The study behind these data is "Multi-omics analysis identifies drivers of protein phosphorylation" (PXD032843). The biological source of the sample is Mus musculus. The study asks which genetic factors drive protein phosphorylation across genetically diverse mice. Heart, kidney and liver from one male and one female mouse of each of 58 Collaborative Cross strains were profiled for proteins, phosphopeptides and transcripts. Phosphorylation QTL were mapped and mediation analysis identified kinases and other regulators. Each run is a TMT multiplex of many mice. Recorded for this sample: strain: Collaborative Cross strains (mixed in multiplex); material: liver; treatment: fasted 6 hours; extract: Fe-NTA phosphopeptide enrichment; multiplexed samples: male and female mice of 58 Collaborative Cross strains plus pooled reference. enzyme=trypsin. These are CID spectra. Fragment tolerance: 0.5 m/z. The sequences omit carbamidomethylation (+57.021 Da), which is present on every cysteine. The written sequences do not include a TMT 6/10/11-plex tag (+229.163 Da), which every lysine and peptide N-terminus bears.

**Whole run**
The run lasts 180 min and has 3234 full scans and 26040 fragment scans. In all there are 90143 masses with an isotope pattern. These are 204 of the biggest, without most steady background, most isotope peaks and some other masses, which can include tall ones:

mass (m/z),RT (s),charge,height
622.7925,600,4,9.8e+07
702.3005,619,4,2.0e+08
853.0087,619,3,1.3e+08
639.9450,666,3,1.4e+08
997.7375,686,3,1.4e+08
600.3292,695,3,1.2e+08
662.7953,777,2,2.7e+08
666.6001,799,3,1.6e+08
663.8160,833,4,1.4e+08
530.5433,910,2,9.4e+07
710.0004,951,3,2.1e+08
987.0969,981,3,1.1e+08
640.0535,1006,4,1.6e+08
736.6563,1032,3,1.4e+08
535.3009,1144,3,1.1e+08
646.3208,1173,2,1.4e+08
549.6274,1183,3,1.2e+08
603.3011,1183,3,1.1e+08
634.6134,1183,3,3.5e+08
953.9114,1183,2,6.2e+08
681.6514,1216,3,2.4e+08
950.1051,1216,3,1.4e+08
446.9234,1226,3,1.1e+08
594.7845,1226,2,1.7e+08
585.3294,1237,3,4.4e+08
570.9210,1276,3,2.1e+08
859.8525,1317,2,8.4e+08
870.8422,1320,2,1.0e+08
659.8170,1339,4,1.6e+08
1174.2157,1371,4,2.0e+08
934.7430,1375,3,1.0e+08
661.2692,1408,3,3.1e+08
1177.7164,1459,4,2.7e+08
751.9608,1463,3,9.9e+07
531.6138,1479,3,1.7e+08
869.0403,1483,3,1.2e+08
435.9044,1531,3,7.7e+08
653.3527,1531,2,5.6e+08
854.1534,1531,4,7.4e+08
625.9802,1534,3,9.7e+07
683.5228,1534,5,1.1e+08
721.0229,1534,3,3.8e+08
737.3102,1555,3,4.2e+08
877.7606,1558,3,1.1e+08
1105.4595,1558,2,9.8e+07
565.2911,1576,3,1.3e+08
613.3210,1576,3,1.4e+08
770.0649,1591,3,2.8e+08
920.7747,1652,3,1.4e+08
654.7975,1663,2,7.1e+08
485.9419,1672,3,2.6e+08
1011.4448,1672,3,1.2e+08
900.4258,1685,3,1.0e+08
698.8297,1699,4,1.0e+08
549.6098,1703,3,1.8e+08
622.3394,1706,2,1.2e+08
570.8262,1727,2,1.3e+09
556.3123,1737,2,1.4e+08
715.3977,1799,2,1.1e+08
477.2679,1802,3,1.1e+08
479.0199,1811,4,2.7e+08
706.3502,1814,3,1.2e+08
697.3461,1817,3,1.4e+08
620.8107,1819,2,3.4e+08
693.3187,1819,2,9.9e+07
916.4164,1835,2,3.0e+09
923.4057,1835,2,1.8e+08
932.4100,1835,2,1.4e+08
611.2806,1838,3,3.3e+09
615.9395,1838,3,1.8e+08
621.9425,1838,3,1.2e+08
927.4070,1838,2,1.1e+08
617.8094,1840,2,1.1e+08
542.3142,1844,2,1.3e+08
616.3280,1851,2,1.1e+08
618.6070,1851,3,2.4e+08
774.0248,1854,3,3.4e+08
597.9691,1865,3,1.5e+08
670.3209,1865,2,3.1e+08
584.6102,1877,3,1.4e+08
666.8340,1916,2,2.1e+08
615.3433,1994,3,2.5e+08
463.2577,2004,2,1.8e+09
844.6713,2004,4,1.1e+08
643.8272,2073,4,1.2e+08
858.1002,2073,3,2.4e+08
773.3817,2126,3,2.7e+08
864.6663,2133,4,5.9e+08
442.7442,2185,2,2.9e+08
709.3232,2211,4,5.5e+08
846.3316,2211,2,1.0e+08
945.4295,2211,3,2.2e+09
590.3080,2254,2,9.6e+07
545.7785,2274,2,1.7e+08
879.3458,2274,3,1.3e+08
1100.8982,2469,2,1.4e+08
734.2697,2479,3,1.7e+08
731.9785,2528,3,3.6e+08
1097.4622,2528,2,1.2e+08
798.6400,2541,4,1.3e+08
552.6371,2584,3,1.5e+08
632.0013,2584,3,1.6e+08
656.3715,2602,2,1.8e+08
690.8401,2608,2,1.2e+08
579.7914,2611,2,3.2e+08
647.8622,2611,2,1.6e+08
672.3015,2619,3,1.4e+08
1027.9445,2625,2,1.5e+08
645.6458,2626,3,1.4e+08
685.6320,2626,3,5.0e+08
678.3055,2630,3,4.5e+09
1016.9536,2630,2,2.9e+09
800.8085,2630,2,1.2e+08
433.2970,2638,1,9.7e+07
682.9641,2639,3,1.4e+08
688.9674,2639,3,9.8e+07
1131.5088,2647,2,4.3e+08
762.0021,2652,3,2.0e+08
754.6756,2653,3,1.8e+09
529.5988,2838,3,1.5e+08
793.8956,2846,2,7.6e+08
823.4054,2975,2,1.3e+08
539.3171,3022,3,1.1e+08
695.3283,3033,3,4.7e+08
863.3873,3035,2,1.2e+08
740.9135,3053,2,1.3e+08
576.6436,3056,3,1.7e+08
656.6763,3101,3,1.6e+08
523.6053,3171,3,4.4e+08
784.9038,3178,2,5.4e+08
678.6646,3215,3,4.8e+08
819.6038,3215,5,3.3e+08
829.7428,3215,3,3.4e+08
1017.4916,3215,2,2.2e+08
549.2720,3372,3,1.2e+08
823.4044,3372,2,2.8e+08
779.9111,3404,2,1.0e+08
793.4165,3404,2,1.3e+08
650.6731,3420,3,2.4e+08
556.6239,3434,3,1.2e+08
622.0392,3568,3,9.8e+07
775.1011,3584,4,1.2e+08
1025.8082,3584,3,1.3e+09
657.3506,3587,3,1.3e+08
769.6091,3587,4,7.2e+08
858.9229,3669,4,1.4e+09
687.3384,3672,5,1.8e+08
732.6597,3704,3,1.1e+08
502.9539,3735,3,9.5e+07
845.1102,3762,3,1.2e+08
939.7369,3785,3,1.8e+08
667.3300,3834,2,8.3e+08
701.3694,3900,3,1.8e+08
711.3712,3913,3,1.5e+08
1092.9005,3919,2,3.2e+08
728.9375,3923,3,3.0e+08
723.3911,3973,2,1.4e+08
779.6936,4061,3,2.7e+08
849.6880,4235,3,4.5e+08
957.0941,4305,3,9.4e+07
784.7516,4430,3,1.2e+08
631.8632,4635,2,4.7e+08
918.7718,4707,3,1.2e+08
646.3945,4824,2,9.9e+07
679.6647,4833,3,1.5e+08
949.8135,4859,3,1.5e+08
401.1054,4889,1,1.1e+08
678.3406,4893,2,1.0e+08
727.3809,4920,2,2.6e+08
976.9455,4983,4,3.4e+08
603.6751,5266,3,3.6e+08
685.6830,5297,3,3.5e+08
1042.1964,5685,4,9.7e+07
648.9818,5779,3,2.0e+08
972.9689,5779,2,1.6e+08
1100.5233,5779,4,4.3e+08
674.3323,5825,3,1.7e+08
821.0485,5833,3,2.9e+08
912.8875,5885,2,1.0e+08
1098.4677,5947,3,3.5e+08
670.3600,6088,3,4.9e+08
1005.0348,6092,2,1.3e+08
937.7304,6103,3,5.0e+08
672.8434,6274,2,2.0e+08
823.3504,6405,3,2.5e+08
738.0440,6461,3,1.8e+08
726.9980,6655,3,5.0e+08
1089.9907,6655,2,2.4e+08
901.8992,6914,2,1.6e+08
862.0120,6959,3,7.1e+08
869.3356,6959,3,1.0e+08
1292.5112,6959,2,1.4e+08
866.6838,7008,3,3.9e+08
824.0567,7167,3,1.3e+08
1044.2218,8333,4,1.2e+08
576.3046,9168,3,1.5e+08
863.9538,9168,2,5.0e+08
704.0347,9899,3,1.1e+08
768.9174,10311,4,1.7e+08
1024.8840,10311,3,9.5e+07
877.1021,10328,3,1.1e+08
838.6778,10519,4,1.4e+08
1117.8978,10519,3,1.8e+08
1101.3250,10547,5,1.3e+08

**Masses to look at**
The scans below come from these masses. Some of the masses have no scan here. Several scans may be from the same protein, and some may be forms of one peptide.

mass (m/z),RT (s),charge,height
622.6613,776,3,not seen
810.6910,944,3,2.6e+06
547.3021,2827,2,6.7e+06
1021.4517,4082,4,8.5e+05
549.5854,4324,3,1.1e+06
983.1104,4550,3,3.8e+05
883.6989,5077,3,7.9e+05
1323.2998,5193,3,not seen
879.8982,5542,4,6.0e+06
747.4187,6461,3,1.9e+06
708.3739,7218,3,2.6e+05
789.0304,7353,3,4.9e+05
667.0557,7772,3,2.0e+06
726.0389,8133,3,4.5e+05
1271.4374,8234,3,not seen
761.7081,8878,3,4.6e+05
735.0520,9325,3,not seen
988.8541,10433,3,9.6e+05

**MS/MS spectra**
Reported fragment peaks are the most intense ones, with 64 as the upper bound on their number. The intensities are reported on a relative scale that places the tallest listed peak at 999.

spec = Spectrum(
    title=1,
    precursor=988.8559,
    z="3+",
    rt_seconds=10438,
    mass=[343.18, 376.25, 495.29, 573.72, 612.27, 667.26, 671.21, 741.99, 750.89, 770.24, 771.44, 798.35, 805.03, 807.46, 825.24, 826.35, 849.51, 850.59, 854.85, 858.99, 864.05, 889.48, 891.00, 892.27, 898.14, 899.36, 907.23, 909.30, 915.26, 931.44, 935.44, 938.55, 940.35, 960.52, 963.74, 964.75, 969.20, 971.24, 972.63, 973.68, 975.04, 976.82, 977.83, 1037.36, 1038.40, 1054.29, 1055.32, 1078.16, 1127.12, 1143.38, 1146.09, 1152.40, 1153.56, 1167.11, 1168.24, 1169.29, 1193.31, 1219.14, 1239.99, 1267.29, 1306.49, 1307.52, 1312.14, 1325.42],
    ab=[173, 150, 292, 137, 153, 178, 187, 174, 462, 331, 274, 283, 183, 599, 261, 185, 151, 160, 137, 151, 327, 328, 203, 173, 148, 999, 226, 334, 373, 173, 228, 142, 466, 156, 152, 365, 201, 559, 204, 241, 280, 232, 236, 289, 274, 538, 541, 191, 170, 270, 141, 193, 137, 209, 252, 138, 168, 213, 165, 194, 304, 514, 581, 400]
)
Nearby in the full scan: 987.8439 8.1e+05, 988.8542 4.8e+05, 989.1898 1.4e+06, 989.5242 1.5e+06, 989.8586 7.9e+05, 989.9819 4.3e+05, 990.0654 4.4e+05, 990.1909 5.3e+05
Best hit: LDPSQPAVGNLT(ph)PVVLGPEELWPAR
Posterior probability: 90%
From: Caspase-9 (Casp9, Q8C3Q9)
Ions assigned: 343.18 is b1 or y3 | 770.24 is b5 | 850.59 is b15-H3PO4(2+) | 899.36 is b15(2+) | 915.26 is y17-H3PO4(2+) | 935.44 is b17-H3PO4(2+) | 964.75 is y17(2+) | 1037.36 is b8 or y9-NH3 | 1054.29 is y9 | 1312.14 is b22(2+) or y24(2+)

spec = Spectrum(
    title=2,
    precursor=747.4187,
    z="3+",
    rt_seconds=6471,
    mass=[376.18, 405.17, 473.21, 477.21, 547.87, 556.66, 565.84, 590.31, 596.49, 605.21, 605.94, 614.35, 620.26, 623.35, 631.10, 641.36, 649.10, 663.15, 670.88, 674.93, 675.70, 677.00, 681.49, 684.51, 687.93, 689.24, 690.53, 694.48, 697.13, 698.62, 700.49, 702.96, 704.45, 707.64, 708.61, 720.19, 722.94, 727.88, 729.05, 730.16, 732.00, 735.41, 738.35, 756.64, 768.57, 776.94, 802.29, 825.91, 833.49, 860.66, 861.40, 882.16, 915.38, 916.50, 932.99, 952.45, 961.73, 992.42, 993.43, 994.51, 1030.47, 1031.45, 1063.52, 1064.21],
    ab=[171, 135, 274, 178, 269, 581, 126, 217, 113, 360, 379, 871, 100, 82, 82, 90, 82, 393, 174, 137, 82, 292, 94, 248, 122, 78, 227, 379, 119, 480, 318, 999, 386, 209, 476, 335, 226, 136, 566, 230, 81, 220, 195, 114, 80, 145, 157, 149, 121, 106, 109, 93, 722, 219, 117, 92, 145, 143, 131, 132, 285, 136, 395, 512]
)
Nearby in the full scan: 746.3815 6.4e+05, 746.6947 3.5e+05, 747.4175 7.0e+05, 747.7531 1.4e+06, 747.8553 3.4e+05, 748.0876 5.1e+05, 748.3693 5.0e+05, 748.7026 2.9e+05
Best hit: S(ph)ASRDRLDDIVILTK
Posterior probability: 50%
Other candidates: SAS(ph)RDRLDDIVILTK (50%)
The peaks do not settle the modification site.
From: LysM and putative peptidoglycan-binding domain-containing protein 3 (Lysmd3, Q99LE3)
Ions assigned, assuming the first: 376.18 is y1 | 477.21 is y2 | 590.31 is y3 | 605.94 is b8(2+) | 614.35 is b9-H3PO4(2+) | 663.15 is b9(2+) | 670.88 is b10-H3PO4(2+) | 720.19 is b10(2+) | 776.94 is b12-H3PO4(2+) | 825.91 is b12(2+) | 833.49 is b13-H3PO4(2+) | 915.38 is y6 | 916.50 is y6 iso1 | 932.99 is b14(2+) | 1030.47 is y7 | 1031.45 is y7 iso1

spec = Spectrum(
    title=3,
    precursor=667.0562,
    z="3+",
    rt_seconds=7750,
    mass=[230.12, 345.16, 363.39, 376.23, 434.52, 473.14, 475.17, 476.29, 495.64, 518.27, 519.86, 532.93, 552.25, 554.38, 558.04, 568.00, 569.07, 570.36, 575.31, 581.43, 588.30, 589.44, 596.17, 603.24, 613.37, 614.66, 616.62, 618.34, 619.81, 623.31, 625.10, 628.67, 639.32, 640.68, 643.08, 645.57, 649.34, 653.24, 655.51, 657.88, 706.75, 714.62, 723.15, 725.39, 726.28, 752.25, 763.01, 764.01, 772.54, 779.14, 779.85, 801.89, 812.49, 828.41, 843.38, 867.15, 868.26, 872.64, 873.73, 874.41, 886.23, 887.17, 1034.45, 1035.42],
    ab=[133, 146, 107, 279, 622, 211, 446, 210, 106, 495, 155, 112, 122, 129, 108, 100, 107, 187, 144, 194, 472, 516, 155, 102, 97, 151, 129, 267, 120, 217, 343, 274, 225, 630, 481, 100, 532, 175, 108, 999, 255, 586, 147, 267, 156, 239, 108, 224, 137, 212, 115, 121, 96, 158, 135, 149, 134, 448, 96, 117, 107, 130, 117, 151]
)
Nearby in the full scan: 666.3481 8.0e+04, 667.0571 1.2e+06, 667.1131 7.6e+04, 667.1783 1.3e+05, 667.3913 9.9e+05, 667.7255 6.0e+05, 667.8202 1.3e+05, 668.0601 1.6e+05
Best hit: DSRPLS(ph)PVLHLVK
Posterior probability: 70%
Other candidates: DS(ph)RPLSPVLHLVK (30%)
The peaks do not settle the modification site.
From: SEC24 homolog B, COPII coat complex component (Sec24b, Q80ZX0)
Ions assigned, assuming the first: 345.16 is b1 | 363.39 is y4(2+) | 376.23 is y1 | 434.52 is b6-H3PO4(2+) | 475.17 is y2 | 518.27 is y7(2+) | 552.25 is y8-H3PO4(2+) or y12(3+) | 570.36 is y3-H2O | 581.43 is b8(2+) | 588.30 is b3 or y3 | 657.88 is y9(2+) | 706.75 is b10(2+) or y10(2+) | 725.39 is y4 | 726.28 is y4 iso1 | 763.01 is b11(2+) | 779.14 is y12-H3PO4(2+) | 812.49 is b12(2+) | 828.41 is y12(2+)

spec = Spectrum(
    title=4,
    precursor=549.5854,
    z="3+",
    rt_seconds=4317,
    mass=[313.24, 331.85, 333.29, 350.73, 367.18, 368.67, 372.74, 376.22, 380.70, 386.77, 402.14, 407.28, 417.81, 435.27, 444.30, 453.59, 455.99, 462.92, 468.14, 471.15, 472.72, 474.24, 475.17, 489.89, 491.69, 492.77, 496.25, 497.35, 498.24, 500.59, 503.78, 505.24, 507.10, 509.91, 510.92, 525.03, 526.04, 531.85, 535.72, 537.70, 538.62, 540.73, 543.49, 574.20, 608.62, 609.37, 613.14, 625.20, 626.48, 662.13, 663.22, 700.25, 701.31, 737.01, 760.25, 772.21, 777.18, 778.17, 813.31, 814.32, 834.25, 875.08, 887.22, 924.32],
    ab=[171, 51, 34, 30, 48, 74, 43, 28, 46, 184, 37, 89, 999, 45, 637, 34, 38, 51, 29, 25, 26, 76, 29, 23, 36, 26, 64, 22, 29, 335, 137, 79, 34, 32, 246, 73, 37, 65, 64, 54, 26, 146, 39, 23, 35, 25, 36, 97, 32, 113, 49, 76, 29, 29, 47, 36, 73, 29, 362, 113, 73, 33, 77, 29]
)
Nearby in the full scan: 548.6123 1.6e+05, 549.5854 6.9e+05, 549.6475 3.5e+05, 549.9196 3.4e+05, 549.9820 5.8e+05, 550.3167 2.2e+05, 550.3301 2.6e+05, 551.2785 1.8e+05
Best hit: HEEFDFIS(ph)GTR
Posterior probability: 90%
Other candidates: HEEFDFISGT(ph)R (5%)
The peaks do not settle the modification site.
From: Bifunctional 3'-phosphoadenosine 5'-phosphosulfate synthase 2 (Papss2, O88428)
Ions assigned, assuming the first: 313.24 is b3(2+) | 367.18 is b1 | 386.77 is b4(2+) | 402.14 is y4-H3PO4 | 444.30 is b5(2+) | 496.25 is b2 | 497.35 is b2 iso1 | 613.14 is y5 | 625.20 is b3 | 760.25 is y6

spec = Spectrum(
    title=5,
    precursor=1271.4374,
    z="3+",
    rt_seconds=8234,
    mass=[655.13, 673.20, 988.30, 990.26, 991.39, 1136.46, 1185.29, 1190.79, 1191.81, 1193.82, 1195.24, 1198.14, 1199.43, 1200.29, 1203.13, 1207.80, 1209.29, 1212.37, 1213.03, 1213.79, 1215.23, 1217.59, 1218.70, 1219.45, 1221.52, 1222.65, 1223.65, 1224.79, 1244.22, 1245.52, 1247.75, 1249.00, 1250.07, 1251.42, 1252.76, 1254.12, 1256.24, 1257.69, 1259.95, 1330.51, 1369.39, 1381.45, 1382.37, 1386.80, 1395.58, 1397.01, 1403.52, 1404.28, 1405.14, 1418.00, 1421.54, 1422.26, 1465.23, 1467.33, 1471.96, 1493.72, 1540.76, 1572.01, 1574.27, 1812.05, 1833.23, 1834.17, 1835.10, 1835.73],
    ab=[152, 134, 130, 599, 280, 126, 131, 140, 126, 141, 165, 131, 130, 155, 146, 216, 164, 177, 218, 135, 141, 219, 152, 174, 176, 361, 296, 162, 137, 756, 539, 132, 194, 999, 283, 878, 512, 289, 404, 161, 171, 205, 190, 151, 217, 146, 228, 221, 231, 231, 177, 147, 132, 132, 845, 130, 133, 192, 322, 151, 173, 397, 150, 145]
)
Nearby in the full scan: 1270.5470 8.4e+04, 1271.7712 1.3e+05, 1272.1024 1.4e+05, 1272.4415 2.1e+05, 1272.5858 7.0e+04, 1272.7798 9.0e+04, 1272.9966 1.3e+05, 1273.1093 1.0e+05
Best hit: not identified

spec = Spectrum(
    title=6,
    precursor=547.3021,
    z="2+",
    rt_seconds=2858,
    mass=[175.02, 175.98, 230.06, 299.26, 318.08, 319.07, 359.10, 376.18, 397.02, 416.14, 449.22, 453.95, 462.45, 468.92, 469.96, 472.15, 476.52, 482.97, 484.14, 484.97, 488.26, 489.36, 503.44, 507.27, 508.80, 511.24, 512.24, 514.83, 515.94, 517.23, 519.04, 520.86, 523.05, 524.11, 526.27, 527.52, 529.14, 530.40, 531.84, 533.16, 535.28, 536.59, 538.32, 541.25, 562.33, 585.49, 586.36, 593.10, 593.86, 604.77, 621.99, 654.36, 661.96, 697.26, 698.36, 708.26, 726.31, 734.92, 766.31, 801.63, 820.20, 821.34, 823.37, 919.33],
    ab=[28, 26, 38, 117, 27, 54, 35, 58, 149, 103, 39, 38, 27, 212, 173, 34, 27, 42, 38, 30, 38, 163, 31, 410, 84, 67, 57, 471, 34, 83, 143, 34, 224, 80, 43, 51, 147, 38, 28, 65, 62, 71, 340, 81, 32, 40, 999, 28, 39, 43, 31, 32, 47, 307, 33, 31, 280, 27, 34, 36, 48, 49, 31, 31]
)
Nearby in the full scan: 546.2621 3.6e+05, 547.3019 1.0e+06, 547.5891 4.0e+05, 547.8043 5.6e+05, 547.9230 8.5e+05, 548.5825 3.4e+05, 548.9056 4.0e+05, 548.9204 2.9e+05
Best hit: S(ph)PQLALR
Posterior probability: 90%
From: UBX domain-containing protein 6 (Ubxn6, Q99PL6)
Ions assigned: 175.02 is y1 | 359.10 is y3 | 397.02 is b1 | 538.32 is p-H2O(2+) | 697.26 is y6 | 698.36 is y6 iso1

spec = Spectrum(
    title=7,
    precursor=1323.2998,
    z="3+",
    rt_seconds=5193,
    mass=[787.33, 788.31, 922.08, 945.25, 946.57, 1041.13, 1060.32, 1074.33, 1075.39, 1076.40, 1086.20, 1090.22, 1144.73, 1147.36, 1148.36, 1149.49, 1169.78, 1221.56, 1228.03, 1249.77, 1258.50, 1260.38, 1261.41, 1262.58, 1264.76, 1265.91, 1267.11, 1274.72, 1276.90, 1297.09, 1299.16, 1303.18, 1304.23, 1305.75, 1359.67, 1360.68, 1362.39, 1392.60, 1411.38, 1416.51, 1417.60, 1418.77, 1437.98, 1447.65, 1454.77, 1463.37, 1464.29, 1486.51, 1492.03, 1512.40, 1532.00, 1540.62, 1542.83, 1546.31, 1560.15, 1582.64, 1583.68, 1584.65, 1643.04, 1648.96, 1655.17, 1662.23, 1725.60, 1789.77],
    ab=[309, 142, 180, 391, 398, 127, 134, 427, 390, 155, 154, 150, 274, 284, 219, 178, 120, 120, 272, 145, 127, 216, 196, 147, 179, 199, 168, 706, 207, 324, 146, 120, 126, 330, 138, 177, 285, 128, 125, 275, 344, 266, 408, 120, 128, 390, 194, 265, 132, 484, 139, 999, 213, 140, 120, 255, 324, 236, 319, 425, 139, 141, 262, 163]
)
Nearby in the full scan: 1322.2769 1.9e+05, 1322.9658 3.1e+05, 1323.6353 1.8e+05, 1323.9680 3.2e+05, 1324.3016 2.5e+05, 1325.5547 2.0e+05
Best hit: REESPMDVDQPS(ph)PSAQDTQ(deam)SIVISDGTPQGEK
Posterior probability: 35%
Other candidates: REESPMDVDQPS(ph)PSAQ(deam)DTQSIVISDGTPQGEK (15%); REESPMDVDQ(deam)PS(ph)PSAQDTQSIVISDGTPQGEK (15%); REESPMDVDQPS(ph)PSAQDTQSIVISDGTPQGEK as its M+1 isotope (10%); other (25%)
A deamidated peptide is hard to tell from a heavier isotope of the unmodified one.
From: E3 ubiquitin-protein ligase HUWE1 (Huwe1, Q7TMY8), if the peptide is right
Ions assigned, assuming the first: 787.33 is y5 | 788.31 is y5 iso1 | 945.25 is y7 | 1060.32 is y8 | 1074.33 is b7 | 1144.73 is y20(2+) | 1147.36 is y9 | 1148.36 is y9 iso1 | 1228.03 is y21(2+) | 1260.38 is y10 or a9 | 1276.90 is y22(2+) | 1305.75 is b22-H3PO4(2+) | 1359.67 is y11 | 1416.51 is b10 | 1447.65 is y25(2+) | 1454.77 is b24(2+) | 1463.37 is b25-H3PO4(2+) | 1492.03 is b26-H3PO4(2+) | 1512.40 is b25(2+) | 1540.62 is b26(2+) | 1655.17 is b29-H3PO4(2+) | 1789.77 is y15

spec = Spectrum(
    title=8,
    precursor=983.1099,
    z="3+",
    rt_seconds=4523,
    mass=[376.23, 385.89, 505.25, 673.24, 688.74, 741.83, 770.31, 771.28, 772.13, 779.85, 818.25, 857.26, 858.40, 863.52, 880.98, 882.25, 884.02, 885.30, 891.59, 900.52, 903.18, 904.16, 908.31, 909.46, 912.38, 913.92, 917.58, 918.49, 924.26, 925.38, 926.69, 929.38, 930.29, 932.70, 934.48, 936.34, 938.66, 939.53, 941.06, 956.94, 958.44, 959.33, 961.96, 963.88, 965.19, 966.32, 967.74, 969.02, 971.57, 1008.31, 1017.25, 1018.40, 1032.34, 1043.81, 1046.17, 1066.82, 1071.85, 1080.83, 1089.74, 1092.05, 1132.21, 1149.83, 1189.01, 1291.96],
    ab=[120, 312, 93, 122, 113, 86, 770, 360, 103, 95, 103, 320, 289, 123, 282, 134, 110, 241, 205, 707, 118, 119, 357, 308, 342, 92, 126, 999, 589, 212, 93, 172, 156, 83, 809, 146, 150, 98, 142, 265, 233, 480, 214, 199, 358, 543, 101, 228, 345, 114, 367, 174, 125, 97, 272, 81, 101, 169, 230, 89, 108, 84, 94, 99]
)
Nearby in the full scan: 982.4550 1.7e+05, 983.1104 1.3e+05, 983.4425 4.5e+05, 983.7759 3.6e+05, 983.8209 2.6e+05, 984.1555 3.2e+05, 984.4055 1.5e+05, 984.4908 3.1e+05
Best hit: WGTNSQTS(ph)EEEDSGLCSPPAEK
Posterior probability: 30%
Other candidates: WGTNS(ph)QTSEEEDSGLCSPPAEK (30%); WGTNSQT(ph)SEEEDSGLCSPPAEK (15%); WGT(ph)NSQTSEEEDSGLCSPPAEK (10%); other (15%)
The peaks do not settle the modification site.
From: Dystonin (Dst, A0A1D5RLZ3)
Ions assigned, assuming the first: 376.23 is y1 | 385.89 is y5(2+) | 505.25 is y2 | 673.24 is y4 | 770.31 is y5 | 771.28 is y5 iso1 | 779.85 is b11(2+) | 857.26 is y6 | 880.98 is b13(2+) | 885.30 is b6-H2O | 900.52 is b14-H2O(2+) | 903.18 is b6 | 956.94 is b15-H2O(2+) | 966.32 is b15(2+) | 1017.25 is y7 | 1018.40 is y7 iso1 | 1089.74 is b17(2+) | 1189.01 is y20-H3PO4(2+)

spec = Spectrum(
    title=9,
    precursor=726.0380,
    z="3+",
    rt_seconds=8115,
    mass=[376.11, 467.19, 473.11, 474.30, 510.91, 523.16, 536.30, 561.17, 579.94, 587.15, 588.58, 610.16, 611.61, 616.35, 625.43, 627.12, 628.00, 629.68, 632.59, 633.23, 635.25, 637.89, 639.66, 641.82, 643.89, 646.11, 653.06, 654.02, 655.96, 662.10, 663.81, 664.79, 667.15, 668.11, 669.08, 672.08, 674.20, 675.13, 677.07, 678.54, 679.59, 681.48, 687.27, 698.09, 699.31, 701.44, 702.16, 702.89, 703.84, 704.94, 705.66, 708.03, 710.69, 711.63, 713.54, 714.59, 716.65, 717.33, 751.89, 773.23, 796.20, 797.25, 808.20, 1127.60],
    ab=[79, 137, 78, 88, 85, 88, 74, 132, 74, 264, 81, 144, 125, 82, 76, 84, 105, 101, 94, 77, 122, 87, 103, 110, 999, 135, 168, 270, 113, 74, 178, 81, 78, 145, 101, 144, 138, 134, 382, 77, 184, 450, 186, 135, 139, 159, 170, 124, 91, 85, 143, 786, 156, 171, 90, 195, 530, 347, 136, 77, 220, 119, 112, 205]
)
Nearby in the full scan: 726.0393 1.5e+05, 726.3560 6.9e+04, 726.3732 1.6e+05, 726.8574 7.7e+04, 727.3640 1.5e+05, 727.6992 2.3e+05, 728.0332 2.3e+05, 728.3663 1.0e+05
Best hit: VAPLWHSSS(ph)EVLSLADR
Posterior probability: 50%
Other candidates: VAPLWHSS(ph)SEVLSLADR (35%); VAPLWHS(ph)SSEVLSLADR (10%)
The peaks do not settle the modification site.
From: Signal-induced proliferation-associated 1-like protein 1 (Sipa1l1, Q8C0T5)
Ions assigned, assuming the first: 467.19 is b6(2+) | 561.17 is y5 | 610.16 is b4 | 637.89 is b9(2+) | 641.82 is y12-H3PO4(2+) | 674.20 is y6 | 702.16 is b10(2+) | 751.89 is b11(2+) | 773.23 is y7 | 796.20 is b5 | 797.25 is b5 iso1 | 808.20 is b12(2+)

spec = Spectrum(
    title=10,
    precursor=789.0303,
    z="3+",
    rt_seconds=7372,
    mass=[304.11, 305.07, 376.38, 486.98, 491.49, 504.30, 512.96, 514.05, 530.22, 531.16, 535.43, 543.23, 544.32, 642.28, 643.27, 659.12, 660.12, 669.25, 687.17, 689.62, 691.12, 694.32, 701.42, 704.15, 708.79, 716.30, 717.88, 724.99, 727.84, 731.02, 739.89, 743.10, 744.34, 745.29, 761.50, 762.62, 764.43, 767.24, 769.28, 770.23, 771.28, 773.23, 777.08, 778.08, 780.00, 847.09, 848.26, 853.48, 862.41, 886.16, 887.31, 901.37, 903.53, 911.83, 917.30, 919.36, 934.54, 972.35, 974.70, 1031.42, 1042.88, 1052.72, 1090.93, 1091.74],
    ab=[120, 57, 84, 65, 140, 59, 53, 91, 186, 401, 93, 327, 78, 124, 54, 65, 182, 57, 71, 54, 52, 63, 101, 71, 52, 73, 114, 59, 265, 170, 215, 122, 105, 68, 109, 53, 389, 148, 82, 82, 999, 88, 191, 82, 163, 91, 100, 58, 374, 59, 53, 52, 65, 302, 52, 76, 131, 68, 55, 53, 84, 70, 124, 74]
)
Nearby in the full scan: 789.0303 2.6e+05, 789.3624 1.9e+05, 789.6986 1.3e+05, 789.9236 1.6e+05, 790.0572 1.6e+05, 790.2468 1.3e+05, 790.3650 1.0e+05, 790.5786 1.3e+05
Best hit: SFDNLT(ph)TTCENMVPLASR
Posterior probability: 35%
Other candidates: SFDNLTT(ph)TCENMVPLASR (30%); SFDNLTTT(ph)CENMVPLASR (25%)
The peaks do not settle the modification site.
From: Phosphatidylinositol-3,5-bisphosphate 3-phosphatase MTMR3 (Mtmr3, Q8K296)
Ions assigned, assuming the first: 543.23 is y5 | 544.32 is y5 iso1 | 642.28 is y6 | 643.27 is y6 iso1 | 731.02 is b10-H2O(2+) | 739.89 is b10(2+) | 773.23 is y7 | 853.48 is b12-H2O(2+) | 862.41 is b12(2+) | 911.83 is b13(2+)

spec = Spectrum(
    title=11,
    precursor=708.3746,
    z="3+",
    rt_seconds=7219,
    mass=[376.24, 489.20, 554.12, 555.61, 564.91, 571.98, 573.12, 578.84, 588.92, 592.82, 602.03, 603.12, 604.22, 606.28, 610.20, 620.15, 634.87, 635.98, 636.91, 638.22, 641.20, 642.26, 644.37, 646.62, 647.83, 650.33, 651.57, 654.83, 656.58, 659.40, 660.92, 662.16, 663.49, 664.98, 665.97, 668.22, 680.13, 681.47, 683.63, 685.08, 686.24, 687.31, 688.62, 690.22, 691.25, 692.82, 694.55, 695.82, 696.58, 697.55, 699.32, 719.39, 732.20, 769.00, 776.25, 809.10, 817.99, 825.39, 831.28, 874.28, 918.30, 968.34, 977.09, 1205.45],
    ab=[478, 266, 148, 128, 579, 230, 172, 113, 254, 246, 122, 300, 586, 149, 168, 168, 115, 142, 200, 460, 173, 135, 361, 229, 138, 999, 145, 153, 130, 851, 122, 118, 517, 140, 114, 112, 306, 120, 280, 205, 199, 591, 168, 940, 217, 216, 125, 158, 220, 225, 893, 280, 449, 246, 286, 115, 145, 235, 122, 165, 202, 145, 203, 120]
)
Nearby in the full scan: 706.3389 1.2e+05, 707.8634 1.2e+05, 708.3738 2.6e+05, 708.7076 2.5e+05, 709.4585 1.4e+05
Best hit: DIDAS(ph)PSPLSVQDLK
Posterior probability: 75%
Other candidates: DIDASPS(ph)PLSVQDLK (25%)
The peaks do not settle the modification site.
From: SURP and G-patch domain-containing protein 1 (Sugp1, Q8CH02)
Ions assigned, assuming the first: 376.24 is y1 | 489.20 is y2 | 554.12 is b9-H3PO4(2+) | 564.91 is y8(2+) | 603.12 is b9(2+) | 604.22 is y3 | 644.37 is b4 | 646.62 is b10(2+) | 687.31 is b11-H2O(2+) | 696.58 is b11(2+) | 732.20 is y4 | 769.00 is b13-H3PO4(2+) | 776.25 is y12(2+) | 817.99 is b13(2+) | 825.39 is b14-H3PO4(2+) | 831.28 is y5 | 874.28 is b14(2+) | 918.30 is y6 | 1205.45 is b9

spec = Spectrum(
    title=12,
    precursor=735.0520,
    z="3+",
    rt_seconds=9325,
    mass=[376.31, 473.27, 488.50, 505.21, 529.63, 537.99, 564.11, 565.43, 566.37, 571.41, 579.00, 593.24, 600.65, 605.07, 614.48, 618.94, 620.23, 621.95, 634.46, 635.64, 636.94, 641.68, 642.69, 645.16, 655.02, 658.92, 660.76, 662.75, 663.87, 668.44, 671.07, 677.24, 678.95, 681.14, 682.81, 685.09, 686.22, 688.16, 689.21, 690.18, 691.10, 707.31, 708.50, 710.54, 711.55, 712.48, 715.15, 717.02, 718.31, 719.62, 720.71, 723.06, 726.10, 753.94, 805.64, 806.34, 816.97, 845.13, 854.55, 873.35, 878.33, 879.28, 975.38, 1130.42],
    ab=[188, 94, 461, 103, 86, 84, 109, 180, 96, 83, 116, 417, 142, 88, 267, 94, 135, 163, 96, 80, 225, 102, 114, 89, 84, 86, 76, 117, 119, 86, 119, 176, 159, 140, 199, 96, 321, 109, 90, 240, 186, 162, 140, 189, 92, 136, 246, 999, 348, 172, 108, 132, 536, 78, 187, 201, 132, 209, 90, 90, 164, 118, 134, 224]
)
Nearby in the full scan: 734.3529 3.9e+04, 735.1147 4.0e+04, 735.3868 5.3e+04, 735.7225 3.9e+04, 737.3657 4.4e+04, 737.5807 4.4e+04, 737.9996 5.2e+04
Best hit: SFEPPPYT(ph)PPPILSPVR
Posterior probability: 85%
Other candidates: SFEPPPY(ph)TPPPILSPVR (15%)
The peaks do not settle the modification site.
From: Mitotic deacetylase associated SANT domain protein (Mideas, E9Q2I4)
Ions assigned, assuming the first: 488.50 is y9(2+) | 571.41 is y5 | 579.00 is y10(2+) | 593.24 is b3 | 660.76 is y11(2+) | 662.75 is b10-H3PO4(2+) | 690.18 is b4 | 816.97 is b12(2+) | 873.35 is b13(2+) | 878.33 is y8 | 879.28 is y8 iso1 | 975.38 is y9 | 1130.42 is b8-H3PO4

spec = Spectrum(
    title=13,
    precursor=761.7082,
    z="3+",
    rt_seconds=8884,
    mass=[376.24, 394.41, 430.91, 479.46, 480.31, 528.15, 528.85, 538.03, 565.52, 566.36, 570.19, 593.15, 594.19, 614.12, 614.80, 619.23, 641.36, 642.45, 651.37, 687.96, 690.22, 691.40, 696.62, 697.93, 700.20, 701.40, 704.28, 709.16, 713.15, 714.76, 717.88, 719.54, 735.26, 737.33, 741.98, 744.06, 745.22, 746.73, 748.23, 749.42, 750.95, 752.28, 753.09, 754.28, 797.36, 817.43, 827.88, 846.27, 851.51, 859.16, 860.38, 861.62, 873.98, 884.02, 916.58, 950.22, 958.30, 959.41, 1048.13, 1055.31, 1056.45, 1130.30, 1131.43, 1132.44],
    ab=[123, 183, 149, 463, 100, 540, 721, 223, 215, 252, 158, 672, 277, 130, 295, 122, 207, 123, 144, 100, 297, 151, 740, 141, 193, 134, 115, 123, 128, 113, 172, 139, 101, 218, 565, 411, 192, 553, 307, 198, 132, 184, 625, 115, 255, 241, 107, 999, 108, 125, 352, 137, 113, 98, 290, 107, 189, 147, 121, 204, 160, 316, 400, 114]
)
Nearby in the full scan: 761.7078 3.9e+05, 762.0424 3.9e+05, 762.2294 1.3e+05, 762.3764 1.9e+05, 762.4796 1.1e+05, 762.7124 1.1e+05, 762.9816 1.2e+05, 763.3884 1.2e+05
Compared with scan 12, the neutral mass is about 79.97 Da heavier. Shared peaks include scan 12's b3 and b4. Moved by the same mass, divided by the ion's charge: scan 12's y8 to 958.30, y9(2+) to 528.15.
Best hit: SFEPPPYT(ph)PPPILS(ph)PVR
Posterior probability: 95%
Other candidates: SFEPPPY(ph)TPPPILS(ph)PVR (5%)
The peaks do not settle the modification site.
From: Mitotic deacetylase associated SANT domain protein (Mideas, E9Q2I4)
Ions assigned, assuming the first: 479.46 is y8(2+) or y9-H3PO4(2+) | 528.15 is y9(2+) | 538.03 is y4 | 593.15 is b3 | 594.19 is b3 iso1 | 651.37 is y5 or y11-H3PO4(2+) | 690.22 is b4 | 691.40 is b4 iso1 | 797.36 is y13(2+) | 846.27 is y14(2+) | 958.30 is y8 | 959.41 is y8 iso1 | 1055.31 is y9 or b16(2+)

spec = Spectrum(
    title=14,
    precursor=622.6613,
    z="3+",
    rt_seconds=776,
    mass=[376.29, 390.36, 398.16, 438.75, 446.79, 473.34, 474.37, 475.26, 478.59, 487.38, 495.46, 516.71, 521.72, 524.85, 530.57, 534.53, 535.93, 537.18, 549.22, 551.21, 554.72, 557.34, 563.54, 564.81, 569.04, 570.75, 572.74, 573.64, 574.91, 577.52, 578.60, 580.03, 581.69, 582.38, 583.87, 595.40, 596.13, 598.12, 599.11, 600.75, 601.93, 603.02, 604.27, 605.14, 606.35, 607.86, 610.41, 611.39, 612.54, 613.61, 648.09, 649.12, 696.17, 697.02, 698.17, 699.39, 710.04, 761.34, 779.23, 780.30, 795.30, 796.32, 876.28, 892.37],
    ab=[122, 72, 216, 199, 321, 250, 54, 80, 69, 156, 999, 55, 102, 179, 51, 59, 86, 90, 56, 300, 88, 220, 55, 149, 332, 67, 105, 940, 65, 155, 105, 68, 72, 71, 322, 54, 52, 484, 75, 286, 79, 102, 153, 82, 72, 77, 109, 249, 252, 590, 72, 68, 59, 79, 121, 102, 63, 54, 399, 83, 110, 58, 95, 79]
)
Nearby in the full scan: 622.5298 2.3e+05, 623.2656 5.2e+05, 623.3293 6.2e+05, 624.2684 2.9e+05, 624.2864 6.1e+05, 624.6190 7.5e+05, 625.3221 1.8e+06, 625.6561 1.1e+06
Best hit: SQHQS(ph)PPPPQPK
Posterior probability: 90%
Other candidates: S(ph)QHQSPPPPQPK (5%)
The peaks do not settle the modification site.
From: Polyadenylate-binding protein-interacting protein 1 (Paip1, F6Y616)
Ions assigned, assuming the first: 376.29 is y1 | 390.36 is b5-H3PO4(2+) | 398.16 is y5(2+) | 438.75 is b6-H3PO4(2+) | 446.79 is y6(2+) | 473.34 is y2 | 474.37 is y2 iso1 | 495.46 is y7(2+) | 535.93 is b8-H3PO4(2+) or b7(2+) | 582.38 is b3 | 697.02 is b11-H3PO4(2+) | 779.23 is b5-H3PO4 | 780.30 is b5-H3PO4 iso1 | 795.30 is y5 | 796.32 is y5 iso1 | 892.37 is y6

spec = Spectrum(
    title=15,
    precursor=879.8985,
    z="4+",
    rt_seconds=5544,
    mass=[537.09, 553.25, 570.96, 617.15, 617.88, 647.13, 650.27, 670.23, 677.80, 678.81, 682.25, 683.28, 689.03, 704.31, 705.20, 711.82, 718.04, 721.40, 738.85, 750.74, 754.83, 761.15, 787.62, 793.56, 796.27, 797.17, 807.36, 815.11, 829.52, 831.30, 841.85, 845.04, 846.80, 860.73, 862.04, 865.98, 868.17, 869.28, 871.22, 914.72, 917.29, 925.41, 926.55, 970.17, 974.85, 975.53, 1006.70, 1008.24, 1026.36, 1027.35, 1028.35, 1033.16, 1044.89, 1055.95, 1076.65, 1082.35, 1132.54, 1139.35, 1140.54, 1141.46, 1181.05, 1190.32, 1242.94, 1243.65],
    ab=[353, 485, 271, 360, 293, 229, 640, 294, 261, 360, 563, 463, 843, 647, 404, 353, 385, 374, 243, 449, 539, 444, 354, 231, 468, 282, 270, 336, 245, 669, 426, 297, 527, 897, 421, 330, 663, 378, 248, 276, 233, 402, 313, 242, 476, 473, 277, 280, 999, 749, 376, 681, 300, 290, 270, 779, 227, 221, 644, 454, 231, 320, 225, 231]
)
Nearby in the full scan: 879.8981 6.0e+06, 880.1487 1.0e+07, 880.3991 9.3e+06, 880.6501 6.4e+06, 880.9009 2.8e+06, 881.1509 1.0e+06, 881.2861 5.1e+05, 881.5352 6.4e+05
Best hit: ALQQHQHGYDS(ph)DEEVDSELGTWEHQLR
Posterior probability: 95%
From: SURP and G-patch domain-containing protein 1 (Sugp1, Q8CH02)
Ions assigned: 553.25 is y4 | 647.13 is b9(2+) | 670.23 is b4 | 682.25 is y5 | 704.31 is b10(2+) or y17(3+) | 738.85 is b11-H3PO4(2+) | 793.56 is b18(3+) | 807.36 is b5 | 868.17 is y6 | 869.28 is y6 iso1 | 914.72 is y15(2+) | 917.29 is b6-H2O or y23-H3PO4(3+) | 925.41 is b14-H3PO4(2+) | 974.85 is b15-H3PO4(2+) or b14(2+) | 1026.36 is y8 | 1027.35 is y8 iso1 | 1139.35 is y9 | 1140.54 is b18-H3PO4(2+)

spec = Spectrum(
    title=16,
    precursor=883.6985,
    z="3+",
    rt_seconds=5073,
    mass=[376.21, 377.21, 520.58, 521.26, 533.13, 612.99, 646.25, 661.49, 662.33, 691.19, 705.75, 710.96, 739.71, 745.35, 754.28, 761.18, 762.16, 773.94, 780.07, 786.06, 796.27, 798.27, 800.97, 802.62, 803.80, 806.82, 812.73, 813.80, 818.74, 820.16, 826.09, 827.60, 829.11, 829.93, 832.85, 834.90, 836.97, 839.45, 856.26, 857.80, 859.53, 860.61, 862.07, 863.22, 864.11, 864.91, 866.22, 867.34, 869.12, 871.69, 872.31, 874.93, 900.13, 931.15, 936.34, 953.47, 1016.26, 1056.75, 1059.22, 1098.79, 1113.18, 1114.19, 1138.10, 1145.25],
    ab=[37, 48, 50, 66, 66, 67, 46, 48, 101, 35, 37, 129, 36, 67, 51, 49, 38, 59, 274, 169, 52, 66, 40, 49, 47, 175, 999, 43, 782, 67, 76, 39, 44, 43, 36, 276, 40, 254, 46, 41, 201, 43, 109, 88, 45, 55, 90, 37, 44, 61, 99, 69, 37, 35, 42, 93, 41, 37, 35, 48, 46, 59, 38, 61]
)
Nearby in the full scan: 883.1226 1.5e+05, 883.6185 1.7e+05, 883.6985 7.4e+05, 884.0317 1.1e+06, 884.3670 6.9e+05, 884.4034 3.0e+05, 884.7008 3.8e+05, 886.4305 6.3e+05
Best hit: SLHGEFS(ph)AS(ph)DSS(ph)LTDIQETR
Posterior probability: 20%
Other candidates: SLHGEFS(ph)AS(ph)DS(ph)SLTDIQETR (15%); SLHGEFS(ph)AS(ph)DSSLT(ph)DIQETR (10%); SLHGEFS(ph)ASDS(ph)S(ph)LTDIQETR (5%); other (50%)
The peaks do not settle the modification site.
From: Signal-induced proliferation-associated 1-like protein 1 (Sipa1l1, Q8C0T5), if the peptide is right
Ions assigned, assuming the first: 533.13 is y4 | 646.25 is y5 | 710.96 is b10(2+) | 866.22 is y14-H2O(2+) | 953.47 is b15-H3PO4(2+)

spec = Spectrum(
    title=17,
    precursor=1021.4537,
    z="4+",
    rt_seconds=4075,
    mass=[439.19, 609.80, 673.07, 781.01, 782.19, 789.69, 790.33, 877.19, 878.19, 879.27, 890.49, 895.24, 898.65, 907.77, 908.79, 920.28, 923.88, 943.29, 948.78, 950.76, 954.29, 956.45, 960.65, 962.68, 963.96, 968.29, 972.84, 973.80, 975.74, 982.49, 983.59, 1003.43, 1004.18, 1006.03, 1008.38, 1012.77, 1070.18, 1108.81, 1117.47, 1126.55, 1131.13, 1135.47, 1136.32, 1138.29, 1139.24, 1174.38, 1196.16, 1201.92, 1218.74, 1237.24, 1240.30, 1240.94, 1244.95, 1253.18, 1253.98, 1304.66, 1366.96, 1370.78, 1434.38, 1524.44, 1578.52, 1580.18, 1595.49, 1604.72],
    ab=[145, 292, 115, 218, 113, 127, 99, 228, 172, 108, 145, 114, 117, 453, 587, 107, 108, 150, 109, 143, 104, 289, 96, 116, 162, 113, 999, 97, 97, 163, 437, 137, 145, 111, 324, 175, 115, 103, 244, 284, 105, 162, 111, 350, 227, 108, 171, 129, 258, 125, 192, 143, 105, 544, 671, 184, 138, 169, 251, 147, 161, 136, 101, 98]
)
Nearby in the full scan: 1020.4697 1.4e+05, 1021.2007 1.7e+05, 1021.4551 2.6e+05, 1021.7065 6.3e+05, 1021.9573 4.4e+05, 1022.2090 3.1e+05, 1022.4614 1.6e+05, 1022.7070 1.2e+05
Best hit: TNDSTEQNVSDGTPMPDSYPTT(ph)PSSTDAPTSESK
Posterior probability: 20%
Other candidates: TNDSTEQNVSDGTPMPDSYPTTPSS(ph)TDAPTSESK (10%); TNDSTEQNVSDGTPMPDSYPTTPS(ph)STDAPTSESK (10%); TNDSTEQNVSDGTPMPDSYPTTPSST(ph)DAPTSESK (5%); other (55%)
The peaks do not settle the modification site.
From: E3 ubiquitin-protein ligase HUWE1 (Huwe1, Q7TMY8), if the peptide is right
Ions assigned, assuming the first: 439.19 is y6(2+) or b6(2+) | 877.19 is b6 or y6 | 907.77 is y15(2+) | 1174.38 is b20-H2O(2+) | 1253.18 is y21(2+) | 1578.52 is b13

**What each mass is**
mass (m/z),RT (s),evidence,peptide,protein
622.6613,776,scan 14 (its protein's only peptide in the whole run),SQHQS(ph)PPPPQPK (site uncertain),Paip1 (rests on one peptide)
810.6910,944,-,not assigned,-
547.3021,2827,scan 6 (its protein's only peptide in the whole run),S(ph)PQLALR,Ubxn6 (rests on one peptide)
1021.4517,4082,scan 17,TNDSTEQNVSDGTPMPDSYPTT(ph)PSSTDAPTSESK (only a guess),"Huwe1, if the peptide is right"
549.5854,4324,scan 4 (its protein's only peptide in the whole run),HEEFDFIS(ph)GTR (site uncertain),Papss2 (rests on one peptide)
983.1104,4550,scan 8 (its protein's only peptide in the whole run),WGTNSQTS(ph)EEEDSGLCSPPAEK (site uncertain),Dst (rests on one peptide)
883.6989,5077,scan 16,SLHGEFS(ph)AS(ph)DSS(ph)LTDIQETR (only a guess),"Sipa1l1, if the peptide is right"
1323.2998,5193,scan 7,REESPMDVDQPS(ph)PSAQDTQ(deam)SIVISDGTPQGEK (only a guess),"Huwe1, if the peptide is right"
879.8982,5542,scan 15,ALQQHQHGYDS(ph)DEEVDSELGTWEHQLR,Sugp1
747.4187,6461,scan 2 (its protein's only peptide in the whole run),S(ph)ASRDRLDDIVILTK (site uncertain),Lysmd3 (rests on one peptide)
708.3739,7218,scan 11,DIDAS(ph)PSPLSVQDLK (site uncertain),Sugp1
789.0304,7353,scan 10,SFDNLT(ph)TTCENMVPLASR (site uncertain),Mtmr3
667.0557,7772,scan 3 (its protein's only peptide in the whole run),DSRPLS(ph)PVLHLVK (site uncertain),Sec24b (rests on one peptide)
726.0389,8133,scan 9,VAPLWHSSS(ph)EVLSLADR (site uncertain),Sipa1l1
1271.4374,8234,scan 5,not assigned,-
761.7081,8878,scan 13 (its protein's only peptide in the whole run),SFEPPPYT(ph)PPPILS(ph)PVR (site uncertain),Mideas (rests on one peptide)
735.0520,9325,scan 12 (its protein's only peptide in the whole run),SFEPPPYT(ph)PPPILSPVR (site uncertain),Mideas (rests on one peptide)
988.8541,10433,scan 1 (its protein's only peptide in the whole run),LDPSQPAVGNLT(ph)PVVLGPEELWPAR,Casp9 (rests on one peptide)

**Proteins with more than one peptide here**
- Scans 11 and 15: 2 peptides of SURP and G-patch domain-containing protein 1 (Sugp1, Q8CH02). These scans cover residues 403-417 and 473-499 of its 643 residues.